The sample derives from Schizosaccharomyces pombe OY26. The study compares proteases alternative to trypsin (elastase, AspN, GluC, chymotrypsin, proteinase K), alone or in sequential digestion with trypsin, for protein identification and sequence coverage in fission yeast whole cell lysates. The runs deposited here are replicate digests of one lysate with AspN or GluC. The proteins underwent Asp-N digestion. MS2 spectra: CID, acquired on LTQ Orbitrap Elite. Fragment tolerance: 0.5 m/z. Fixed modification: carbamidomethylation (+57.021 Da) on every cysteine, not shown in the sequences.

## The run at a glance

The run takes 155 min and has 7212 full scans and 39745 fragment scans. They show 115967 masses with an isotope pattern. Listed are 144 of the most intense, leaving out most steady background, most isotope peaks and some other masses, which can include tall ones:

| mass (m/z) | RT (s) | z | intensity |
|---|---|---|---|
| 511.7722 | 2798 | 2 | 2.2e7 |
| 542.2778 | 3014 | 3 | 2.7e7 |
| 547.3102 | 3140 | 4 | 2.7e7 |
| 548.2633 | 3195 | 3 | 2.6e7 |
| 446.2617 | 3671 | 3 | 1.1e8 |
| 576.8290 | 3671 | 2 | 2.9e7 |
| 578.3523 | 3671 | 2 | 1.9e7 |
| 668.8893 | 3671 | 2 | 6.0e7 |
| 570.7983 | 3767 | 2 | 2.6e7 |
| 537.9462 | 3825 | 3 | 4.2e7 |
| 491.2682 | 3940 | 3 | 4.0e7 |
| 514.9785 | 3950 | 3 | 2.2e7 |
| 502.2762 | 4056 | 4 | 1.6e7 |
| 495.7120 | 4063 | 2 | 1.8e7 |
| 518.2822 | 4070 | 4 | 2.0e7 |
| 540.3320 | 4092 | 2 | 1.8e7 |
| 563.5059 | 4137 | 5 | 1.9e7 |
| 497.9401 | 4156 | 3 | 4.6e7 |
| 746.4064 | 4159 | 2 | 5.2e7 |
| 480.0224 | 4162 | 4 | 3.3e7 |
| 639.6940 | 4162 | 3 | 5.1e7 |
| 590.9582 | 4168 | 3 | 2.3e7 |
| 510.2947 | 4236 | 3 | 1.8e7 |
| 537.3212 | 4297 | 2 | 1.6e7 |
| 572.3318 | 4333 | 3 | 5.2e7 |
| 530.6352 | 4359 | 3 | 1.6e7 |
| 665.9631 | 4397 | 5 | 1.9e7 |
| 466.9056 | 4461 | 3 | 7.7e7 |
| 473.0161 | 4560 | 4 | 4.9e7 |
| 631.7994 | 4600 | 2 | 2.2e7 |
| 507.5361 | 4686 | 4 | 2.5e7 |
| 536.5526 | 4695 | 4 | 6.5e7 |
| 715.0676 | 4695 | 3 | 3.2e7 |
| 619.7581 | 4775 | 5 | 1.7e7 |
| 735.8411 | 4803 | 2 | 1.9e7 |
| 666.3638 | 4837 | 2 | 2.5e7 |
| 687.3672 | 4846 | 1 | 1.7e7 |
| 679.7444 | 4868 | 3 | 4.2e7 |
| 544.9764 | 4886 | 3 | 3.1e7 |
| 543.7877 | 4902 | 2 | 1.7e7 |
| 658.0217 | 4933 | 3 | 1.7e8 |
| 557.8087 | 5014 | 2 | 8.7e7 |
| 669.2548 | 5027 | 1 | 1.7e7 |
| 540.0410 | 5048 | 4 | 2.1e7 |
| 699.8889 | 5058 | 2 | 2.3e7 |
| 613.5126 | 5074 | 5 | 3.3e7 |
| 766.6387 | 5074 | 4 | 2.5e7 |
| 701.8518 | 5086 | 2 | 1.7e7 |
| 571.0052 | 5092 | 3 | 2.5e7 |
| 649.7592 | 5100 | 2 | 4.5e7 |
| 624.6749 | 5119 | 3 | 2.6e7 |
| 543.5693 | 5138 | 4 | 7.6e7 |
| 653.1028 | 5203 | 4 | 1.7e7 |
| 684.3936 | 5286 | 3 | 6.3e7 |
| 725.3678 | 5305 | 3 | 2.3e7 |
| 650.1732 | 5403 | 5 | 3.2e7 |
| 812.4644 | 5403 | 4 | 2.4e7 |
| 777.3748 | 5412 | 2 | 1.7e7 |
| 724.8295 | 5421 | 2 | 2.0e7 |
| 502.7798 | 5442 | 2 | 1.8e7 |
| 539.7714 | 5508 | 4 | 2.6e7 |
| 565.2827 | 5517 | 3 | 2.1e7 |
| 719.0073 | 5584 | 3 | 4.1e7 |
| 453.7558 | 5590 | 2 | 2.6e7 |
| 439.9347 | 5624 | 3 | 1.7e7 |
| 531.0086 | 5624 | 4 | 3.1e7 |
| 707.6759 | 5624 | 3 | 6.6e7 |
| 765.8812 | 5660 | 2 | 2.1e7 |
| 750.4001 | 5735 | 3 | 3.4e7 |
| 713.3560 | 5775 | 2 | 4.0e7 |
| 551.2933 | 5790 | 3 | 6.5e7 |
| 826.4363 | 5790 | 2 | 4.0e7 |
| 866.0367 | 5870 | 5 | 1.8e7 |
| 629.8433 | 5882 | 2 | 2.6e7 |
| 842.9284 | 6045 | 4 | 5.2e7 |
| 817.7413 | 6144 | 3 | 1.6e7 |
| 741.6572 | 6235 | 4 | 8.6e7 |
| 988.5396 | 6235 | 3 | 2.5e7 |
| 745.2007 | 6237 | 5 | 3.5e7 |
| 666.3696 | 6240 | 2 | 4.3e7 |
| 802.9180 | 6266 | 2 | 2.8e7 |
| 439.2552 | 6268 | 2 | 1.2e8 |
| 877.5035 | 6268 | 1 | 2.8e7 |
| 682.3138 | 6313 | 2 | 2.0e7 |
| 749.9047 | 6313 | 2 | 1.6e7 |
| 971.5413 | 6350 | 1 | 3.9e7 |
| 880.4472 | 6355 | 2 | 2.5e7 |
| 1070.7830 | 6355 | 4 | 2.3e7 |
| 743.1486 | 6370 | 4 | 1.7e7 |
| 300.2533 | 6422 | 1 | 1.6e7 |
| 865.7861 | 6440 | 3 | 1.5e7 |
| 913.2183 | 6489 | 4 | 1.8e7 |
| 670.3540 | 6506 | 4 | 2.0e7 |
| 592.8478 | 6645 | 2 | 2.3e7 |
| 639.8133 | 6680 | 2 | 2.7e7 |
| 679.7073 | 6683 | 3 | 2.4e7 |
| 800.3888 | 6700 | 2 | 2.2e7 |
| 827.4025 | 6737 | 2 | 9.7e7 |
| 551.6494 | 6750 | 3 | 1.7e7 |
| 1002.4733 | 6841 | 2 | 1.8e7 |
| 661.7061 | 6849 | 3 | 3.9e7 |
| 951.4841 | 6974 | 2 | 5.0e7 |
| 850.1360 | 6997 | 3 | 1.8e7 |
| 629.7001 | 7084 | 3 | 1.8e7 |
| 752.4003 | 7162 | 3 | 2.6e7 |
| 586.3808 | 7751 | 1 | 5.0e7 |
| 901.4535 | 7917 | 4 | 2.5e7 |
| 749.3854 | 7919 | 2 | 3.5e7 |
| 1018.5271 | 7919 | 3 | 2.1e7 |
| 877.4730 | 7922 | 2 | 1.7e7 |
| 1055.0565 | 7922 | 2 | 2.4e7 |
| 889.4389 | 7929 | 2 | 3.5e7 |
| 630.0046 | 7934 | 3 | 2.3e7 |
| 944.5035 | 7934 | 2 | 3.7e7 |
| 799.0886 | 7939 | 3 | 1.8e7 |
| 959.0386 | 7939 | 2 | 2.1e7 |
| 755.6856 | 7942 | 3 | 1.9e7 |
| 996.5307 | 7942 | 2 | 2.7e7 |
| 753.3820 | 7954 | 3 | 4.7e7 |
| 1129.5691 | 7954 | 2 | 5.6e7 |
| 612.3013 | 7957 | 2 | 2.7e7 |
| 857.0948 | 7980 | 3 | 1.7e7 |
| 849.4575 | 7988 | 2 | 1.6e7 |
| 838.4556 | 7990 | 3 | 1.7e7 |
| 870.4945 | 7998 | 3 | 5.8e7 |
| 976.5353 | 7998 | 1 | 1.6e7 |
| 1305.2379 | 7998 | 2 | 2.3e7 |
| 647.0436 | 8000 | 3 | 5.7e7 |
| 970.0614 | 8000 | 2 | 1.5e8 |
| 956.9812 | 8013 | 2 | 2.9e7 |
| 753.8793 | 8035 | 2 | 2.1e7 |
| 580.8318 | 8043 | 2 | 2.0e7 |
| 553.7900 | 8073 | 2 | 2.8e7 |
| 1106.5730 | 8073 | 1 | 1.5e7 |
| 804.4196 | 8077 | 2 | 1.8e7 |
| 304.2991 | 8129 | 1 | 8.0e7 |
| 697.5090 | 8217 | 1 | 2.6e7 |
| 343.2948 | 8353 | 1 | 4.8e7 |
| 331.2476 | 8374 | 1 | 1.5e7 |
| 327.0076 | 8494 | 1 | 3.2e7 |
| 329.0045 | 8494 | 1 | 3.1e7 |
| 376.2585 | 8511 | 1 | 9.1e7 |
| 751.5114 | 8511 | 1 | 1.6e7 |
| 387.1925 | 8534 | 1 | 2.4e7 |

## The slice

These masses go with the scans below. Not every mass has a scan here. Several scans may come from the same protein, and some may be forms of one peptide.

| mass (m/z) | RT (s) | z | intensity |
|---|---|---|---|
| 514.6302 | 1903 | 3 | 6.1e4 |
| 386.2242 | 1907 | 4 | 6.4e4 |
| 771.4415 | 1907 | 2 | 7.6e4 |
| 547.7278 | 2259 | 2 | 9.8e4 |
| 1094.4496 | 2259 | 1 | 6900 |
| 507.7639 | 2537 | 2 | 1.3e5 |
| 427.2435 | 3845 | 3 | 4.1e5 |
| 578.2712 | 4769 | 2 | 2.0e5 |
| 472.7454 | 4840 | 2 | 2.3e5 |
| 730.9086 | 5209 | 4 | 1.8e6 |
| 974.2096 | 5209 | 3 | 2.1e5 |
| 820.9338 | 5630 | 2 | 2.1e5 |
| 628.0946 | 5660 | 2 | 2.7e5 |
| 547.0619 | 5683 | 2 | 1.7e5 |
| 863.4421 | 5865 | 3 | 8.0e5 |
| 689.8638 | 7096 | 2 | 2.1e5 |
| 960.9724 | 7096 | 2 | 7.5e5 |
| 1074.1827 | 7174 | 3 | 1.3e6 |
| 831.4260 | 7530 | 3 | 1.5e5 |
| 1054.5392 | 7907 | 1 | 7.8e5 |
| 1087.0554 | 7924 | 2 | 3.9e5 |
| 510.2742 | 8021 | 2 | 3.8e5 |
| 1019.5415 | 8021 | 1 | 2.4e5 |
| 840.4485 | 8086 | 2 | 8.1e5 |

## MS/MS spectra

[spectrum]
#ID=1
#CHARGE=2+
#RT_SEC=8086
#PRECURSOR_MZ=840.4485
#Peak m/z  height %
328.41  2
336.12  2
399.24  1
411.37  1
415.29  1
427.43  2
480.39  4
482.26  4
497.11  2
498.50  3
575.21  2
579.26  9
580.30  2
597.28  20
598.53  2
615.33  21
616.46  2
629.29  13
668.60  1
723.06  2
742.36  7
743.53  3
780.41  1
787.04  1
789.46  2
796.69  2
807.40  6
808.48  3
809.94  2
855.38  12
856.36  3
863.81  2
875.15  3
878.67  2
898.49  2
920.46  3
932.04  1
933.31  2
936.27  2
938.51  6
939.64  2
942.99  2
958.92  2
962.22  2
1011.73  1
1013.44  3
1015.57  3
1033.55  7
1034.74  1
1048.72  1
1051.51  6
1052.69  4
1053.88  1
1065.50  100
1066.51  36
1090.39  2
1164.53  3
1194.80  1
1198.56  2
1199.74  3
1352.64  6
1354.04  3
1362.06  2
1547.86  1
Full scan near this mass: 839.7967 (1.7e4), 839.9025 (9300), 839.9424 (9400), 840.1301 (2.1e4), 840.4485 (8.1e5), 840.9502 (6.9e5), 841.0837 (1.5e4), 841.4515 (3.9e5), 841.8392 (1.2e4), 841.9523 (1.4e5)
Assignments: 482.26 [y4], 629.29 [y5 +F], 742.36 [y6 +L], 855.38 [y7 +L], 1065.50 [y9 +PI], 1164.53 [y10 +V], 1352.64 [y12 +ST], 615.33 [b6], 938.51 [b9 +PIL], 1051.51 [b10 +L], 1198.56 [b11 +F], 597.28 [b6-18], 807.40 [b8-18], 920.46 [b9-18], 1033.55 [b10-18], 616.46 [b6 M+1], 743.53 [y6 M+1], 808.48 [b8-18 M+1], 856.36 [y7 M+1], 939.64 [b9 M+1], 1034.74 [b10-18 M+1], 1052.69 [b10 M+1], 1066.51 [y9 M+1]
Ranked matches:
1. DLVSTVPILLFYGEN: very strong
Protein: Pheromone-processing carboxypeptidase kex1 (kex1, O60123)

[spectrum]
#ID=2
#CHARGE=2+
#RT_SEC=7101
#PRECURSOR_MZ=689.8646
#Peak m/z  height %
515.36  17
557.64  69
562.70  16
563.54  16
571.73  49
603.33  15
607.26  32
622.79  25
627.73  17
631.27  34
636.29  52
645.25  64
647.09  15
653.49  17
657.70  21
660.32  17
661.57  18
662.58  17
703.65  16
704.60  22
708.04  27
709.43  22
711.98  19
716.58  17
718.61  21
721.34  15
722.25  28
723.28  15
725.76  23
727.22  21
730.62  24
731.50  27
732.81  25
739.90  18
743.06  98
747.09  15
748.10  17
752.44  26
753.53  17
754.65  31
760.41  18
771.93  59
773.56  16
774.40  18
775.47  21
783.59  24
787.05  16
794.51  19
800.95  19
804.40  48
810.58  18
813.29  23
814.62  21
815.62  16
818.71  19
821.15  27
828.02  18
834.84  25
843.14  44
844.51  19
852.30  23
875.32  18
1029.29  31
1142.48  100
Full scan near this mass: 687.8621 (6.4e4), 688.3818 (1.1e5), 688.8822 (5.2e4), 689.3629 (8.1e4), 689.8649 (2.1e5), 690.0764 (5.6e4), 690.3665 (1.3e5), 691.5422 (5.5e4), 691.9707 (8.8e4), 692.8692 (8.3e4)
Assignments: 607.26 [y5], 1029.29 [b9], 1142.48 [b10 +L], 571.73 [b10^2], 645.25 [b11^2 +F]
Ranked matches:
1. DTNLTNLEKLFA: strong
Protein: Spindle assembly checkpoint component mad1 (mad1, P87169)

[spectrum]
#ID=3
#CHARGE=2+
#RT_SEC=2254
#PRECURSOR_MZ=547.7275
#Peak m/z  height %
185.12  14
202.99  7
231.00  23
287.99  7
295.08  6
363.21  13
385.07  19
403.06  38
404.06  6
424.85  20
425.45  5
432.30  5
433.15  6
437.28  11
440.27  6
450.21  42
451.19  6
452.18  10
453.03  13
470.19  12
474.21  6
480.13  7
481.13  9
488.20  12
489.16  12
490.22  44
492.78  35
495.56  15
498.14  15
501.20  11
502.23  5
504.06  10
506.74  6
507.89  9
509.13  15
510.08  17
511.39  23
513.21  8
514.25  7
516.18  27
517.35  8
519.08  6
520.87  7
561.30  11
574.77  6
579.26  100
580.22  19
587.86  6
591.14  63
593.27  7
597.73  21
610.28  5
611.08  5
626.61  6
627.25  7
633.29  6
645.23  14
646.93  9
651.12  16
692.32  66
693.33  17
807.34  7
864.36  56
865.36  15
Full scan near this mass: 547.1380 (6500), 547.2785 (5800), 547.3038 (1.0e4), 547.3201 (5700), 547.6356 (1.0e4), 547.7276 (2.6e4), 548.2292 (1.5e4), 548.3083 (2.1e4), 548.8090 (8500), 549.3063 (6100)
Assignments: 363.21 [y3 +SEK], 450.21 [y4 +S], 579.26 [y5 +E], 692.32 [y6 +I], 807.34 [y7 +D], 864.36 [y8 +G], 490.22 [y9^2 +D], 231.00 [b2 +DD], 287.99 [b3 +G], 403.06 [b4 +D], 516.18 [b5 +I], 645.23 [b6 +E], 385.07 [b4-18], 498.14 [b5-18], 627.25 [b6-18], 202.99 [a2], 488.20 [a5], 404.06 [b4 M+1], 451.19 [y4 M+1], 517.35 [b5 M+1], 580.22 [y5 M+1], 693.33 [y6 M+1], 865.36 [y8 M+1]
Ranked matches:
1. DDGDIESSEK: very strong
Protein: Uncharacterized ABC transporter ATP-binding protein C825.01 (SPCC825.01, Q9USH9)

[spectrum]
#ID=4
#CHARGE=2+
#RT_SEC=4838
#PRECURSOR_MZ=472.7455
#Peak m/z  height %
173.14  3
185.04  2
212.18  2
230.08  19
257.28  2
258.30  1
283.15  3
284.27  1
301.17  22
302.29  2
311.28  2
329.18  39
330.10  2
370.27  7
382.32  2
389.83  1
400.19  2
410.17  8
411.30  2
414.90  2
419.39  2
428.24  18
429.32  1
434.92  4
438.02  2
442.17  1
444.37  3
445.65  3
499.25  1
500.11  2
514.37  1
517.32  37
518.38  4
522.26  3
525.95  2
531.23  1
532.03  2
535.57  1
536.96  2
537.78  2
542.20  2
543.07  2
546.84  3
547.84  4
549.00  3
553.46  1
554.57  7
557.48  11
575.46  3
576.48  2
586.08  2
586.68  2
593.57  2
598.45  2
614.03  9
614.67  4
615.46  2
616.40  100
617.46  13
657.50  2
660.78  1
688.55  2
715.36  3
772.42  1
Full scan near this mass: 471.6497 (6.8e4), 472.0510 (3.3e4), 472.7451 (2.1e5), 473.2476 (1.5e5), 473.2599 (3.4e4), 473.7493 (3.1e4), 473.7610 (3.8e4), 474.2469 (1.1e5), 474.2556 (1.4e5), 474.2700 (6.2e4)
Assignments: 370.27 [y3 +ITH], 517.32 [y4 +F], 616.40 [y5 +V], 715.36 [y6 +V], 173.14 [b2 +DG], 230.08 [b3 +G], 329.18 [b4 +V], 428.24 [b5 +V], 575.46 [b6 +F], 212.18 [b3-18], 410.17 [b5-18], 301.17 [a4], 411.30 [b5-18 M+1], 429.32 [b5 M+1], 518.38 [y4 M+1], 576.48 [b6 M+1], 617.46 [y5 M+1]
Ranked matches:
1. DGGVVFITH: very strong
Protein: Uncharacterized ABC transporter ATP-binding protein C825.01 (SPCC825.01, Q9USH9)

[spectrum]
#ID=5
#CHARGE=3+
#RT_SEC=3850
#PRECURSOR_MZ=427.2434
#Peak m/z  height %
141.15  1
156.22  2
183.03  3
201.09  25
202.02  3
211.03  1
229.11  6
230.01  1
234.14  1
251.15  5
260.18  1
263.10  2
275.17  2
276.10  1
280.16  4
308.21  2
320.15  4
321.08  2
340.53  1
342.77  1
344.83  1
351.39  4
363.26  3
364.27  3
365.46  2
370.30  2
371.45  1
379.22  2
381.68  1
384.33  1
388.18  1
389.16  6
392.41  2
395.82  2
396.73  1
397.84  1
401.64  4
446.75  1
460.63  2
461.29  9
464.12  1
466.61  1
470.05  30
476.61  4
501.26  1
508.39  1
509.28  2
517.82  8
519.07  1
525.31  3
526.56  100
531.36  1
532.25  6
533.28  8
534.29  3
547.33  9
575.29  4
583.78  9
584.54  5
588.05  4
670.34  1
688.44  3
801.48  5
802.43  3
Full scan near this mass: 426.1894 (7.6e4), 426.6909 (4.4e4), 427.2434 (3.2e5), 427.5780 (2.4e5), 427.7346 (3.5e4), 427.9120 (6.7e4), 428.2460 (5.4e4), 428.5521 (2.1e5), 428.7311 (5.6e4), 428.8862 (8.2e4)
Assignments: 525.31 [y4], 688.44 [y5 +Y], 801.48 [y6 +L], 470.05 [y7^2 +H], 526.56 [y8^2 +I], 229.11 [b2 +DI], 201.09 [a2], 461.29 [b4-18 or y7-17^2], 802.43 [y6 M+1]
Ranked matches:
1. DIIHLYHQKL: very strong
Protein: Uncharacterized ABC transporter ATP-binding protein C825.01 (SPCC825.01, Q9USH9)

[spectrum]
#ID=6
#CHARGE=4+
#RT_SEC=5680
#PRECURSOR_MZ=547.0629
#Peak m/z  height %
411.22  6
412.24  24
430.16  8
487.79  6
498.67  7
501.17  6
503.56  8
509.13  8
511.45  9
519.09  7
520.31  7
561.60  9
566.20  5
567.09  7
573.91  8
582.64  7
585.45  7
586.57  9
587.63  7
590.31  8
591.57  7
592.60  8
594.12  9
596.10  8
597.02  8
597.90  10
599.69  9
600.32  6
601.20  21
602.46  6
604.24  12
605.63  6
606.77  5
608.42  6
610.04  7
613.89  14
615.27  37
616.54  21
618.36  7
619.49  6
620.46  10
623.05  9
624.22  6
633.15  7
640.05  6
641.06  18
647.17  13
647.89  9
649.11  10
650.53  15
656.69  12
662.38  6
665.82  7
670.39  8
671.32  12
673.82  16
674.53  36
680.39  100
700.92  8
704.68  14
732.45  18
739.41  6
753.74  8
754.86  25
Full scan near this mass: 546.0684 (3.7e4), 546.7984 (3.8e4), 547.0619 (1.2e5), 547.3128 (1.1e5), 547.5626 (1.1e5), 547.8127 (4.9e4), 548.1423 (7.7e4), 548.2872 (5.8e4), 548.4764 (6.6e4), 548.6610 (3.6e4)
Assignments: 616.54 [y6], 656.69 [b6], 615.27 [b17^3 or b11^2]
Ranked matches:
1. ASRQRGKVKAFPKDDASKPV: weak
2. DAVSGQKIRKHKGHAGVVNAL: very weak

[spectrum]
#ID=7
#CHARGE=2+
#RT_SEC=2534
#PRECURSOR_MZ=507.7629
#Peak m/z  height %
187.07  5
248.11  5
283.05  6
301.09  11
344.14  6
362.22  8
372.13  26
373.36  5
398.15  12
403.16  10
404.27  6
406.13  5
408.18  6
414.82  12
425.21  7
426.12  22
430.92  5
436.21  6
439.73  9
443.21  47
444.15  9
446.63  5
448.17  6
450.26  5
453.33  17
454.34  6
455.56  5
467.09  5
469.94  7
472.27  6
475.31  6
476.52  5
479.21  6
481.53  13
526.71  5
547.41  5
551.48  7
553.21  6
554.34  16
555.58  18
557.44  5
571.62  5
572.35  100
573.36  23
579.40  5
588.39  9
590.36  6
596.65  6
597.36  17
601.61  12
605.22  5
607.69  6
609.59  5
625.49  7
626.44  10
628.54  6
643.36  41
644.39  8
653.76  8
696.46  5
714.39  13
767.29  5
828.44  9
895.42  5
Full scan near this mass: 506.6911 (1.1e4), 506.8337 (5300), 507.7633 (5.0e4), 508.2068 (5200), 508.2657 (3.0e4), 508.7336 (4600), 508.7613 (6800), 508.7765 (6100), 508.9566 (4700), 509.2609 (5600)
Assignments: 248.11 [y2 +KT], 362.22 [y3 +N], 475.31 [y4 +L], 572.35 [y5 +P], 643.36 [y6 +A], 714.39 [y7 +A], 828.44 [y8 +N], 414.82 [y8^2], 450.26 [y9^2 +A], 187.07 [b2 +DA], 301.09 [b3 +N], 372.13 [b4 +A], 443.21 [b5 +A], 767.29 [b8 +PLN], 895.42 [b9 +K], 554.34 [y5-18], 696.46 [y7-18], 283.05 [b3-18], 425.21 [b5-18], 426.12 [b5-17], 444.15 [b5 M+1], 573.36 [y5 M+1], 644.39 [y6 M+1]
Ranked matches:
1. DANAAPLNKT: very strong
Protein: Uncharacterized ABC transporter ATP-binding protein C825.01 (SPCC825.01, Q9USH9)

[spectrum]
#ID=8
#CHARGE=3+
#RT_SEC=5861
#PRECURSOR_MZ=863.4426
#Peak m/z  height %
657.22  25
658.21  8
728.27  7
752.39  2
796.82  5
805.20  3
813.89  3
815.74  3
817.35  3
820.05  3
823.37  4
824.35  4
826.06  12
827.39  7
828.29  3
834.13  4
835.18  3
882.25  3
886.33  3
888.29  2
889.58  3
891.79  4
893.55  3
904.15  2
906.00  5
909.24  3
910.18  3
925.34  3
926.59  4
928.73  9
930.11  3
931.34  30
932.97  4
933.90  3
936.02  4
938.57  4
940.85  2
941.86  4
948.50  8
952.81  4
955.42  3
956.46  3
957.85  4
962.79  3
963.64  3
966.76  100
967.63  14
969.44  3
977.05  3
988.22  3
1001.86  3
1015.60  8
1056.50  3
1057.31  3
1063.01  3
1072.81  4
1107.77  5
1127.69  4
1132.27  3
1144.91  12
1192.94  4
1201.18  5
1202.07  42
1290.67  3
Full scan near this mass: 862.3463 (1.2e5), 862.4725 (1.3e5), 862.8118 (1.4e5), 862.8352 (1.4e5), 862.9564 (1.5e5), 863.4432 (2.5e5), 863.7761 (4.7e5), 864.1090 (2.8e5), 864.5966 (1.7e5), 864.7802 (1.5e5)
Assignments: 657.22 [y7], 728.27 [y8 +A], 827.39 [y9 +V], 955.42 [y10 +K], 1056.50 [b10], 1127.69 [b11 +A], 1290.67 [b12 +Y], 931.34 [b18^2], 966.76 [b19^2 +A], 1144.91 [b23^2], 1202.07 [b24^2 +N], 658.21 [y7 M+1], 828.29 [y9 M+1]
Ranked matches:
1. DGLPSGRLIFAYASGQKVAPDGSNPA: strong
Protein: Uncharacterized ABC transporter ATP-binding protein C825.01 (SPCC825.01, Q9USH9)

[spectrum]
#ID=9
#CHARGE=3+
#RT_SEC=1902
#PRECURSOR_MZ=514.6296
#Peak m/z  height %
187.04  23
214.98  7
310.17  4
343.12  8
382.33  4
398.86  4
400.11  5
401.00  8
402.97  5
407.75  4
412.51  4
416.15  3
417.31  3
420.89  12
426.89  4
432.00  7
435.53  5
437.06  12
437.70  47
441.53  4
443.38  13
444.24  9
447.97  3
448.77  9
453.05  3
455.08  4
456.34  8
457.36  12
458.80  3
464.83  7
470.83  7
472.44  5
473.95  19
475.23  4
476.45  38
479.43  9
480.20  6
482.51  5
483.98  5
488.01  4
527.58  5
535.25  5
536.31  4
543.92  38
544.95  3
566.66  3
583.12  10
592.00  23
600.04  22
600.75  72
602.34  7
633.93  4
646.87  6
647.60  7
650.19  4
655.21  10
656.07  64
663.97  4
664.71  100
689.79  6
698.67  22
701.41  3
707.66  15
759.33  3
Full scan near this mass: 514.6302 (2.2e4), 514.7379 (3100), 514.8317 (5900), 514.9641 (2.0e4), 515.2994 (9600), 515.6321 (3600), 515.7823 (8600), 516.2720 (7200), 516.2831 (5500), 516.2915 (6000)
Assignments: 759.33 [y6], 543.92 [y9^2 +AKK], 600.75 [y10^2 +L], 664.71 [y11^2 +Q], 443.38 [y11^3], 476.45 [y12^3 +V], 214.98 [b2 +DV], 343.12 [b3 +Q], 456.34 [b4 +L], 655.21 [b6 +AK], 698.67 [b12^2], 187.04 [a2]
Ranked matches:
1. DVQLAKKARQQEK: very strong
Protein: Uncharacterized ABC transporter ATP-binding protein C825.01 (SPCC825.01, Q9USH9)

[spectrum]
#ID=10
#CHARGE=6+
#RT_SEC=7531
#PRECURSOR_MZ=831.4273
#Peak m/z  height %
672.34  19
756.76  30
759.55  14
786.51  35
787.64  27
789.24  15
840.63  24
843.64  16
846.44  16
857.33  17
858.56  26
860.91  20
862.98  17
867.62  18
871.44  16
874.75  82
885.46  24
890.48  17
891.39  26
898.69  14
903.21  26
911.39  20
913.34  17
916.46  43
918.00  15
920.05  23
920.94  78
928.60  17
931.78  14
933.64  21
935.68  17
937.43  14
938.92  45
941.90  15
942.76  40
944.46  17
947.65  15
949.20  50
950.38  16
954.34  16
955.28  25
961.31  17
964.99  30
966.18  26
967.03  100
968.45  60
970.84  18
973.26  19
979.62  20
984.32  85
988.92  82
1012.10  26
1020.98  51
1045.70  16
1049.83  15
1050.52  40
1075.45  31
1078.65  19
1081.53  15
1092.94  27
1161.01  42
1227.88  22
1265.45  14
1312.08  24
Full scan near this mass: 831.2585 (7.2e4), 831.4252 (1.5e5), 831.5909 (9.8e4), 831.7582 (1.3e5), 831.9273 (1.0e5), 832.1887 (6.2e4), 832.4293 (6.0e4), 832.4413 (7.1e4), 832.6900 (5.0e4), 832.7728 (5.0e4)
Assignments: -
Ranked matches: unidentified

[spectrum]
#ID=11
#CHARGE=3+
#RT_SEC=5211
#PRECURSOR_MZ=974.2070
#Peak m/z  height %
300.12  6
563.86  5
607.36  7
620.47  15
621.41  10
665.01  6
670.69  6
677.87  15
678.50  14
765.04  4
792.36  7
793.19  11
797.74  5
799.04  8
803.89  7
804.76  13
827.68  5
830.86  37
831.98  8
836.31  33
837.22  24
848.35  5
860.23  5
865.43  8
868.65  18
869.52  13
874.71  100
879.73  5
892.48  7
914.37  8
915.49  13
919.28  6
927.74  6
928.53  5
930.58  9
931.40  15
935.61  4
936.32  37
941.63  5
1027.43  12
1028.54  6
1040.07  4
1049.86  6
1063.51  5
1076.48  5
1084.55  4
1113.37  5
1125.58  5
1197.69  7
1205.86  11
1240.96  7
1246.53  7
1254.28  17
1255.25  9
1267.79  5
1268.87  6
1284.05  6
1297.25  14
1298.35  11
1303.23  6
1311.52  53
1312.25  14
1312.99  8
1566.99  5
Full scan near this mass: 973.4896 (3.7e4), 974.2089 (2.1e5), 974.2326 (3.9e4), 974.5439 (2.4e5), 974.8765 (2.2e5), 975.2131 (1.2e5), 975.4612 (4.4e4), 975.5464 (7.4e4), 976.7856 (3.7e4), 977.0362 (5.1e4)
Assignments: 797.74 [y16^2], 919.28 [y18^2 +SR], 1049.86 [y20^2 +M(+15.99)N], 936.32 [y27^3], 1084.55 [b10], 1063.51 [b20^2], 1240.96 [b24^2], 1297.25 [b25^2 +I], 830.86 [y24-18^3], 930.58 [b27^3 or y27-17^3]
Ranked matches:
1. DIPSSPLLM(+15.99)NSRALRASRGSSGPLIVPI: strong
Protein: Inner kinetochore subunit cnp3 (cnp3, Q9USR9)

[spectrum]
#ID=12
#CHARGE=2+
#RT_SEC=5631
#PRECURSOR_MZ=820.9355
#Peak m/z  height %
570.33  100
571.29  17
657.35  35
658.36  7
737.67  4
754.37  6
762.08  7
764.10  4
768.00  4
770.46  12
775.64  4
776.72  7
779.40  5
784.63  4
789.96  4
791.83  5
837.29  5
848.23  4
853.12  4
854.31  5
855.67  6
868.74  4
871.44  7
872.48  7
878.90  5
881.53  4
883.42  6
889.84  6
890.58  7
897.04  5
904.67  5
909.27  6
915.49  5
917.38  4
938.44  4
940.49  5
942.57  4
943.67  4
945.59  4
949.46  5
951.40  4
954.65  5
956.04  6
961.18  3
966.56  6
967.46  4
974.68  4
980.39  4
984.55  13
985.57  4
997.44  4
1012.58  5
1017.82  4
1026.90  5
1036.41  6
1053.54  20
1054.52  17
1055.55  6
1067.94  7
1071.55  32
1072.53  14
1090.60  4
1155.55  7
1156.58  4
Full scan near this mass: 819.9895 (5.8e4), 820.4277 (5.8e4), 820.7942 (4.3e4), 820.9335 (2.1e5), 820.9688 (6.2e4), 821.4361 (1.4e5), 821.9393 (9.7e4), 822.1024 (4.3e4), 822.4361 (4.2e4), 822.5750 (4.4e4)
Assignments: 570.33 [y5], 657.35 [y6 +S], 770.46 [y7 +L], 883.42 [y8 +L], 997.44 [y9 +N], 1155.55 [y11 +TG], 871.44 [b9], 984.55 [b10 +L], 1071.55 [b11 +S], 966.56 [b10-18], 1053.54 [b11-18], 571.29 [y5 M+1], 658.36 [y6 M+1], 985.57 [b10 M+1], 1072.53 [b11 M+1], 1156.58 [y11 M+1]
Ranked matches:
1. DGITVTGNLLSPPNSR: strong
Protein: Uncharacterized ABC transporter ATP-binding protein C825.01 (SPCC825.01, Q9USH9)

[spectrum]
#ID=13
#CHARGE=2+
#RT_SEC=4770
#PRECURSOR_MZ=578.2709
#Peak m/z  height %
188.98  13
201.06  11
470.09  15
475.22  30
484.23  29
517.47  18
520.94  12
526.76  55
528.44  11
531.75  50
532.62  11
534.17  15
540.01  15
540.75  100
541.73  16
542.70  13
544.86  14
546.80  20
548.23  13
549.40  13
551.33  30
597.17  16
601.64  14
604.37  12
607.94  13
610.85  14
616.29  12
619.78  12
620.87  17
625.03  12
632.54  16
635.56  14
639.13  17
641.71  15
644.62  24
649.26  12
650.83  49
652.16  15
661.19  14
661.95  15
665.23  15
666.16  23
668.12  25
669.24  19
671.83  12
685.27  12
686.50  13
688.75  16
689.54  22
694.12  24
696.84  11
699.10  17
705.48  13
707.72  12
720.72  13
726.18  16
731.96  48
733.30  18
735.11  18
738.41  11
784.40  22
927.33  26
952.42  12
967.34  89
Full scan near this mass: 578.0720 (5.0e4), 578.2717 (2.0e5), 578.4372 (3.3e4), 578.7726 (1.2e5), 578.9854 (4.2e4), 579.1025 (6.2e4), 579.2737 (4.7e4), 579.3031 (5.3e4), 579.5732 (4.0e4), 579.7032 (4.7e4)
Assignments: 188.98 [y2 +LG], 927.33 [y8], 520.94 [y9^2 +L], 604.37 [b5], 733.30 [b6 +E], 967.34 [b8 +SF], 540.75 [b9^2 +L], 201.06 [a2]
Ranked matches:
1. DLSKCESFLG: very strong
Protein: Pheromone-processing carboxypeptidase kex1 (kex1, O60123)

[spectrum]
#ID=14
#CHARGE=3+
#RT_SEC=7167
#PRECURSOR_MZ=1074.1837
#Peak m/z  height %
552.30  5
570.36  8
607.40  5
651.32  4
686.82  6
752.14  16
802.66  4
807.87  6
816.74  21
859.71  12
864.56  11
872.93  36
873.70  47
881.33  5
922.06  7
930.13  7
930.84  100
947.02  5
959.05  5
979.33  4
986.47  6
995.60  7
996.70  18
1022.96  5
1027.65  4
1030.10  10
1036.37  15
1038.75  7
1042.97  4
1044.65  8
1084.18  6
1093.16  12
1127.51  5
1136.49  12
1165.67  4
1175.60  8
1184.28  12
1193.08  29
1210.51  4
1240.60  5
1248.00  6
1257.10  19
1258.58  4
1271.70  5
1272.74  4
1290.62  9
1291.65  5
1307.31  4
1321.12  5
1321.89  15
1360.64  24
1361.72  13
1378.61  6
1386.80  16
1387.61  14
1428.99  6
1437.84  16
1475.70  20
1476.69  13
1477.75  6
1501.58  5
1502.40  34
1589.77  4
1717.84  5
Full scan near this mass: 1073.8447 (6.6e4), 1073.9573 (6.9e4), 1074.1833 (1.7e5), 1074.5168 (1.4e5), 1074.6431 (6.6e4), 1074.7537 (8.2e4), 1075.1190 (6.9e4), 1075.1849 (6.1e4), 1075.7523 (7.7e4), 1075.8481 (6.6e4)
Assignments: -
Ranked matches: unknown

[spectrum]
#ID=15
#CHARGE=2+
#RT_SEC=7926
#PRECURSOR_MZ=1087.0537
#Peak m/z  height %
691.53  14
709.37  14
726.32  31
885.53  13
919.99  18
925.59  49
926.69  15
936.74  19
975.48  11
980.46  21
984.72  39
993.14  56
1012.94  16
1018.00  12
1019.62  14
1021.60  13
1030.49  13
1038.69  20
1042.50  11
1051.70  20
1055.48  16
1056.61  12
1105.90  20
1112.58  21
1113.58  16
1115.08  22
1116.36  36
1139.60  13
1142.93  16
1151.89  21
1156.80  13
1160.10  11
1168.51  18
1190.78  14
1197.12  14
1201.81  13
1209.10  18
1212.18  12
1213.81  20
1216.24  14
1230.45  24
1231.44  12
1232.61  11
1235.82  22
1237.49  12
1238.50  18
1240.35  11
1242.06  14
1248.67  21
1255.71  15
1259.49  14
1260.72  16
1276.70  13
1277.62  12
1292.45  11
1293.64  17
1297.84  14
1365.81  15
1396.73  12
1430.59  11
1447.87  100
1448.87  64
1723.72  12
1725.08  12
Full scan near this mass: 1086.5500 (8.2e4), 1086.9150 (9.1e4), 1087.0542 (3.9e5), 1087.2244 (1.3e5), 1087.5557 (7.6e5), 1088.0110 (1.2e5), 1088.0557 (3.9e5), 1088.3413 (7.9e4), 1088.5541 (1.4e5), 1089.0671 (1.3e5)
Assignments: 691.53 [y6], 925.59 [y8 +FS], 1038.69 [y9 +I], 1139.60 [y10 +T], 1293.64 [y12 +GP], 1447.87 [y14 +PG], 1725.08 [y16 +NY], 936.74 [y17^2 +F], 726.32 [b6], 1248.67 [b12], 993.14 [b18^2], 709.37 [b6-17], 1021.60 [y9-17 or b19^2], 926.69 [y8 M+1], 1448.87 [y14 M+1]
Ranked matches:
1. DVSFNYPGGPTIFSKLNFGL: very strong
Protein: Uncharacterized ABC transporter ATP-binding protein C825.01 (SPCC825.01, Q9USH9)

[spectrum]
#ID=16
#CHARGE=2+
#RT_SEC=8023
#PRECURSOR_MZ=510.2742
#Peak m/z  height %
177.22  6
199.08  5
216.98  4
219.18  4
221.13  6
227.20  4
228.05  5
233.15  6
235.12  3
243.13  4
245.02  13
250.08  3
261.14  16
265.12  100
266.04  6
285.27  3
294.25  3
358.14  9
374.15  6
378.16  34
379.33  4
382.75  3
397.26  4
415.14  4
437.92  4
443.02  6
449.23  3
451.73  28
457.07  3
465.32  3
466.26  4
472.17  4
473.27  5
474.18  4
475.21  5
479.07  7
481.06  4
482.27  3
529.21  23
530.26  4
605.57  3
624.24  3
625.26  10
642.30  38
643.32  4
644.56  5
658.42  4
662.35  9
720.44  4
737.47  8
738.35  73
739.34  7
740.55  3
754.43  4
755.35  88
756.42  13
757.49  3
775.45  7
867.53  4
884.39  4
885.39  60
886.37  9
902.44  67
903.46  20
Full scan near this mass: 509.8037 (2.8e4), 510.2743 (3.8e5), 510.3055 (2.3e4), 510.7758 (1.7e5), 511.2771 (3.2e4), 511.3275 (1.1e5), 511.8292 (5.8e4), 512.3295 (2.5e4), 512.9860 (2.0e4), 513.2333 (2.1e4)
Assignments: 265.12 [y2 +FV], 378.16 [y3 +L], 662.35 [y6 +GNL], 775.45 [y7 +L], 245.02 [b2 +DE], 358.14 [b3 +L], 415.14 [b4 +G], 529.21 [b5 +N], 642.30 [b6 +L], 755.35 [b7 +L], 902.44 [b8 +F], 473.27 [y4-18], 624.24 [b6-18], 625.26 [b6-17], 737.47 [b7-18], 738.35 [b7-17], 884.39 [b8-18], 885.39 [b8-17], 216.98 [a2], 379.33 [y3 M+1], 530.26 [b5 M+1], 643.32 [b6 M+1], 739.34 [b7-17 M+1], 756.42 [b7 M+1], 886.37 [b8-17 M+1], 903.46 [b8 M+1]
Ranked matches:
1. DELGNLLFV: very strong
Protein: Pheromone-processing carboxypeptidase kex1 (kex1, O60123)

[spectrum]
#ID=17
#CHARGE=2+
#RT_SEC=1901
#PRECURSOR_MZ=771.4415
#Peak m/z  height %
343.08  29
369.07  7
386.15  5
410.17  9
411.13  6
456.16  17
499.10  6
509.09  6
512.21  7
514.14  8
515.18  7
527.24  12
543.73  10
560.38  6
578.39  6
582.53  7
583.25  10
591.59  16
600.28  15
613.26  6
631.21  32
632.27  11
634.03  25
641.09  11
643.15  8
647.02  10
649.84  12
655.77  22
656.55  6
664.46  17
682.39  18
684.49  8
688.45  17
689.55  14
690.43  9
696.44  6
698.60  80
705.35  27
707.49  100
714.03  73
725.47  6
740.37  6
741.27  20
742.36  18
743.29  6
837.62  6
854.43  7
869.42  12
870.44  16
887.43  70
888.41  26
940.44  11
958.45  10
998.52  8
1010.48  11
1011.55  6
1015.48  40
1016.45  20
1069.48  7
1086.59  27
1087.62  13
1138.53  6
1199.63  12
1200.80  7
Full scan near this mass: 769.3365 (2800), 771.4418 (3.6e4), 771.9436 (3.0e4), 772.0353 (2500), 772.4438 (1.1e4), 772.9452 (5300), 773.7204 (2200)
The same neutral mass as scan 9, in a different charge state and at about the same time. Shared peaks include scan 9's b3, b4, b12^2, y9^2, y10^2 and y11^2.
Assignments: 688.45 [y5], 887.43 [y7 +KA], 1015.48 [y8 +K], 1086.59 [y9 +A], 543.73 [y9^2], 1199.63 [y10 +L], 600.28 [y10^2], 664.46 [y11^2 +Q], 714.03 [y12^2 +V], 343.08 [b3 +DVQ], 456.16 [b4 +L], 527.24 [b5 +A], 854.43 [b8 +KKA], 1010.48 [b9 +R], 1138.53 [b10 +Q], 634.03 [b11^2 +Q], 698.60 [b12^2 +E], 386.15 [y3-18], 514.14 [y4-18], 869.42 [y7-18], 870.44 [y7-17], 998.52 [y8-17], 1069.48 [y9-17], 509.09 [b5-18], 888.41 [y7 M+1], 1011.55 [b9 M+1], 1016.45 [y8 M+1], 1087.62 [y9 M+1], 1200.80 [y10 M+1]
Ranked matches:
1. DVQLAKKARQQEK: very strong
Protein: Uncharacterized ABC transporter ATP-binding protein C825.01 (SPCC825.01, Q9USH9)

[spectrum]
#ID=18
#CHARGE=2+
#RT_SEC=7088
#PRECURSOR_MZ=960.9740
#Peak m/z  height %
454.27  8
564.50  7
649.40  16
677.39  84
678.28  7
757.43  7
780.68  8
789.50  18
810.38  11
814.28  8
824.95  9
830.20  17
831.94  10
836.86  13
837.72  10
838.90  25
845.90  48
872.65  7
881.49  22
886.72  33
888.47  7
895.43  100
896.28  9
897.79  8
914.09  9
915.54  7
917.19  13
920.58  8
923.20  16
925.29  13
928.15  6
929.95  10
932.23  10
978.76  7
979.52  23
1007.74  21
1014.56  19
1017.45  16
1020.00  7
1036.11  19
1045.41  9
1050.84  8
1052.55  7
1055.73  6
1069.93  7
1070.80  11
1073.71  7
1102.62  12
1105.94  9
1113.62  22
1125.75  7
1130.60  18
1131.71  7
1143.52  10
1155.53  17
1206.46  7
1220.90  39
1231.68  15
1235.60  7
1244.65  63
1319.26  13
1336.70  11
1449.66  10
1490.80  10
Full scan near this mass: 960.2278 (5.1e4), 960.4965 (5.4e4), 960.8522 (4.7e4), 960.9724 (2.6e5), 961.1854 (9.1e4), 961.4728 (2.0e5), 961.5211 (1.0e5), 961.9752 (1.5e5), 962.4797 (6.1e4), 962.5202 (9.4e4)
Assignments: 1244.65 [y11], 677.39 [b5], 888.47 [b7 +PN], 1017.45 [b8 +E], 1130.60 [b9 +L], 1231.68 [b10 +T], 1490.80 [b12 +CV], 810.38 [b13^2 +E], 845.90 [b14^2 +A], 895.43 [b15^2 +V], 757.43 [b6-17], 1113.62 [b9-17], 649.40 [a5], 1102.62 [a9], 678.28 [b5 M+1], 1131.71 [b9 M+1]
Ranked matches:
1. DREYIPNELTCVEAVL: very strong
Protein: Uncharacterized ABC transporter ATP-binding protein C825.01 (SPCC825.01, Q9USH9)

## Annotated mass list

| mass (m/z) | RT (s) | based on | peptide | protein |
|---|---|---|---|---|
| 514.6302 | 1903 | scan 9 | DVQLAKKARQQEK | SPCC825.01 |
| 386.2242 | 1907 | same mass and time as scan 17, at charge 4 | DVQLAKKARQQEK | SPCC825.01 |
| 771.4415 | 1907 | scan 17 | DVQLAKKARQQEK | SPCC825.01 |
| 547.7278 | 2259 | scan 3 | DDGDIESSEK | SPCC825.01 |
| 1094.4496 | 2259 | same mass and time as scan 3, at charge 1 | DDGDIESSEK | SPCC825.01 |
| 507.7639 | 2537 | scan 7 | DANAAPLNKT | SPCC825.01 |
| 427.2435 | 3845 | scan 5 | DIIHLYHQKL | SPCC825.01 |
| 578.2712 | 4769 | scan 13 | DLSKCESFLG | kex1 |
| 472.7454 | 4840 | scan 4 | DGGVVFITH | SPCC825.01 |
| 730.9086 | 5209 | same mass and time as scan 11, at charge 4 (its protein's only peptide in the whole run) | DIPSSPLLM(+15.99)NSRALRASRGSSGPLIVPI | cnp3 (rests on one peptide) |
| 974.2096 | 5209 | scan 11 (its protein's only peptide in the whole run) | DIPSSPLLM(+15.99)NSRALRASRGSSGPLIVPI | cnp3 (rests on one peptide) |
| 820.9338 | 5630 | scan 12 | DGITVTGNLLSPPNSR | SPCC825.01 |
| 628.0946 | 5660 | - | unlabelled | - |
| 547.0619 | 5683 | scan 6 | ASRQRGKVKAFPKDDASKPV (only a guess) | - |
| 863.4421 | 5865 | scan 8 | DGLPSGRLIFAYASGQKVAPDGSNPA | SPCC825.01 |
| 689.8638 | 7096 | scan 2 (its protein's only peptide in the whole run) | DTNLTNLEKLFA | mad1 (rests on one peptide) |
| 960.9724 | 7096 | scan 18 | DREYIPNELTCVEAVL | SPCC825.01 |
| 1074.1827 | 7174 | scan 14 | unlabelled | - |
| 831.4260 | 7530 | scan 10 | unlabelled | - |
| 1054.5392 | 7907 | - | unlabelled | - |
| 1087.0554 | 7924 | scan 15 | DVSFNYPGGPTIFSKLNFGL | SPCC825.01 |
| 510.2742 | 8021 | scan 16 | DELGNLLFV | kex1 |
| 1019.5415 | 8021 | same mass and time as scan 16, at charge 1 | DELGNLLFV | kex1 |
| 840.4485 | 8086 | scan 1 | DLVSTVPILLFYGEN | kex1 |

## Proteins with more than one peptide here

- Scans 1, 13 and 16: 3 peptides of Pheromone-processing carboxypeptidase kex1 (kex1, O60123). These scans cover residues 115-123, 255-264 and 352-366 of its 510 residues.
- Scans 3, 4, 5, 7, 8, 9, 12, 15, 17 and 18: 9 peptides of Uncharacterized ABC transporter ATP-binding protein C825.01 (SPCC825.01, Q9USH9). These scans cover residues 167-176, 219-228, 233-274, 338-353, 488-497, 515-527, 598-617 and 759-767 of its 822 residues.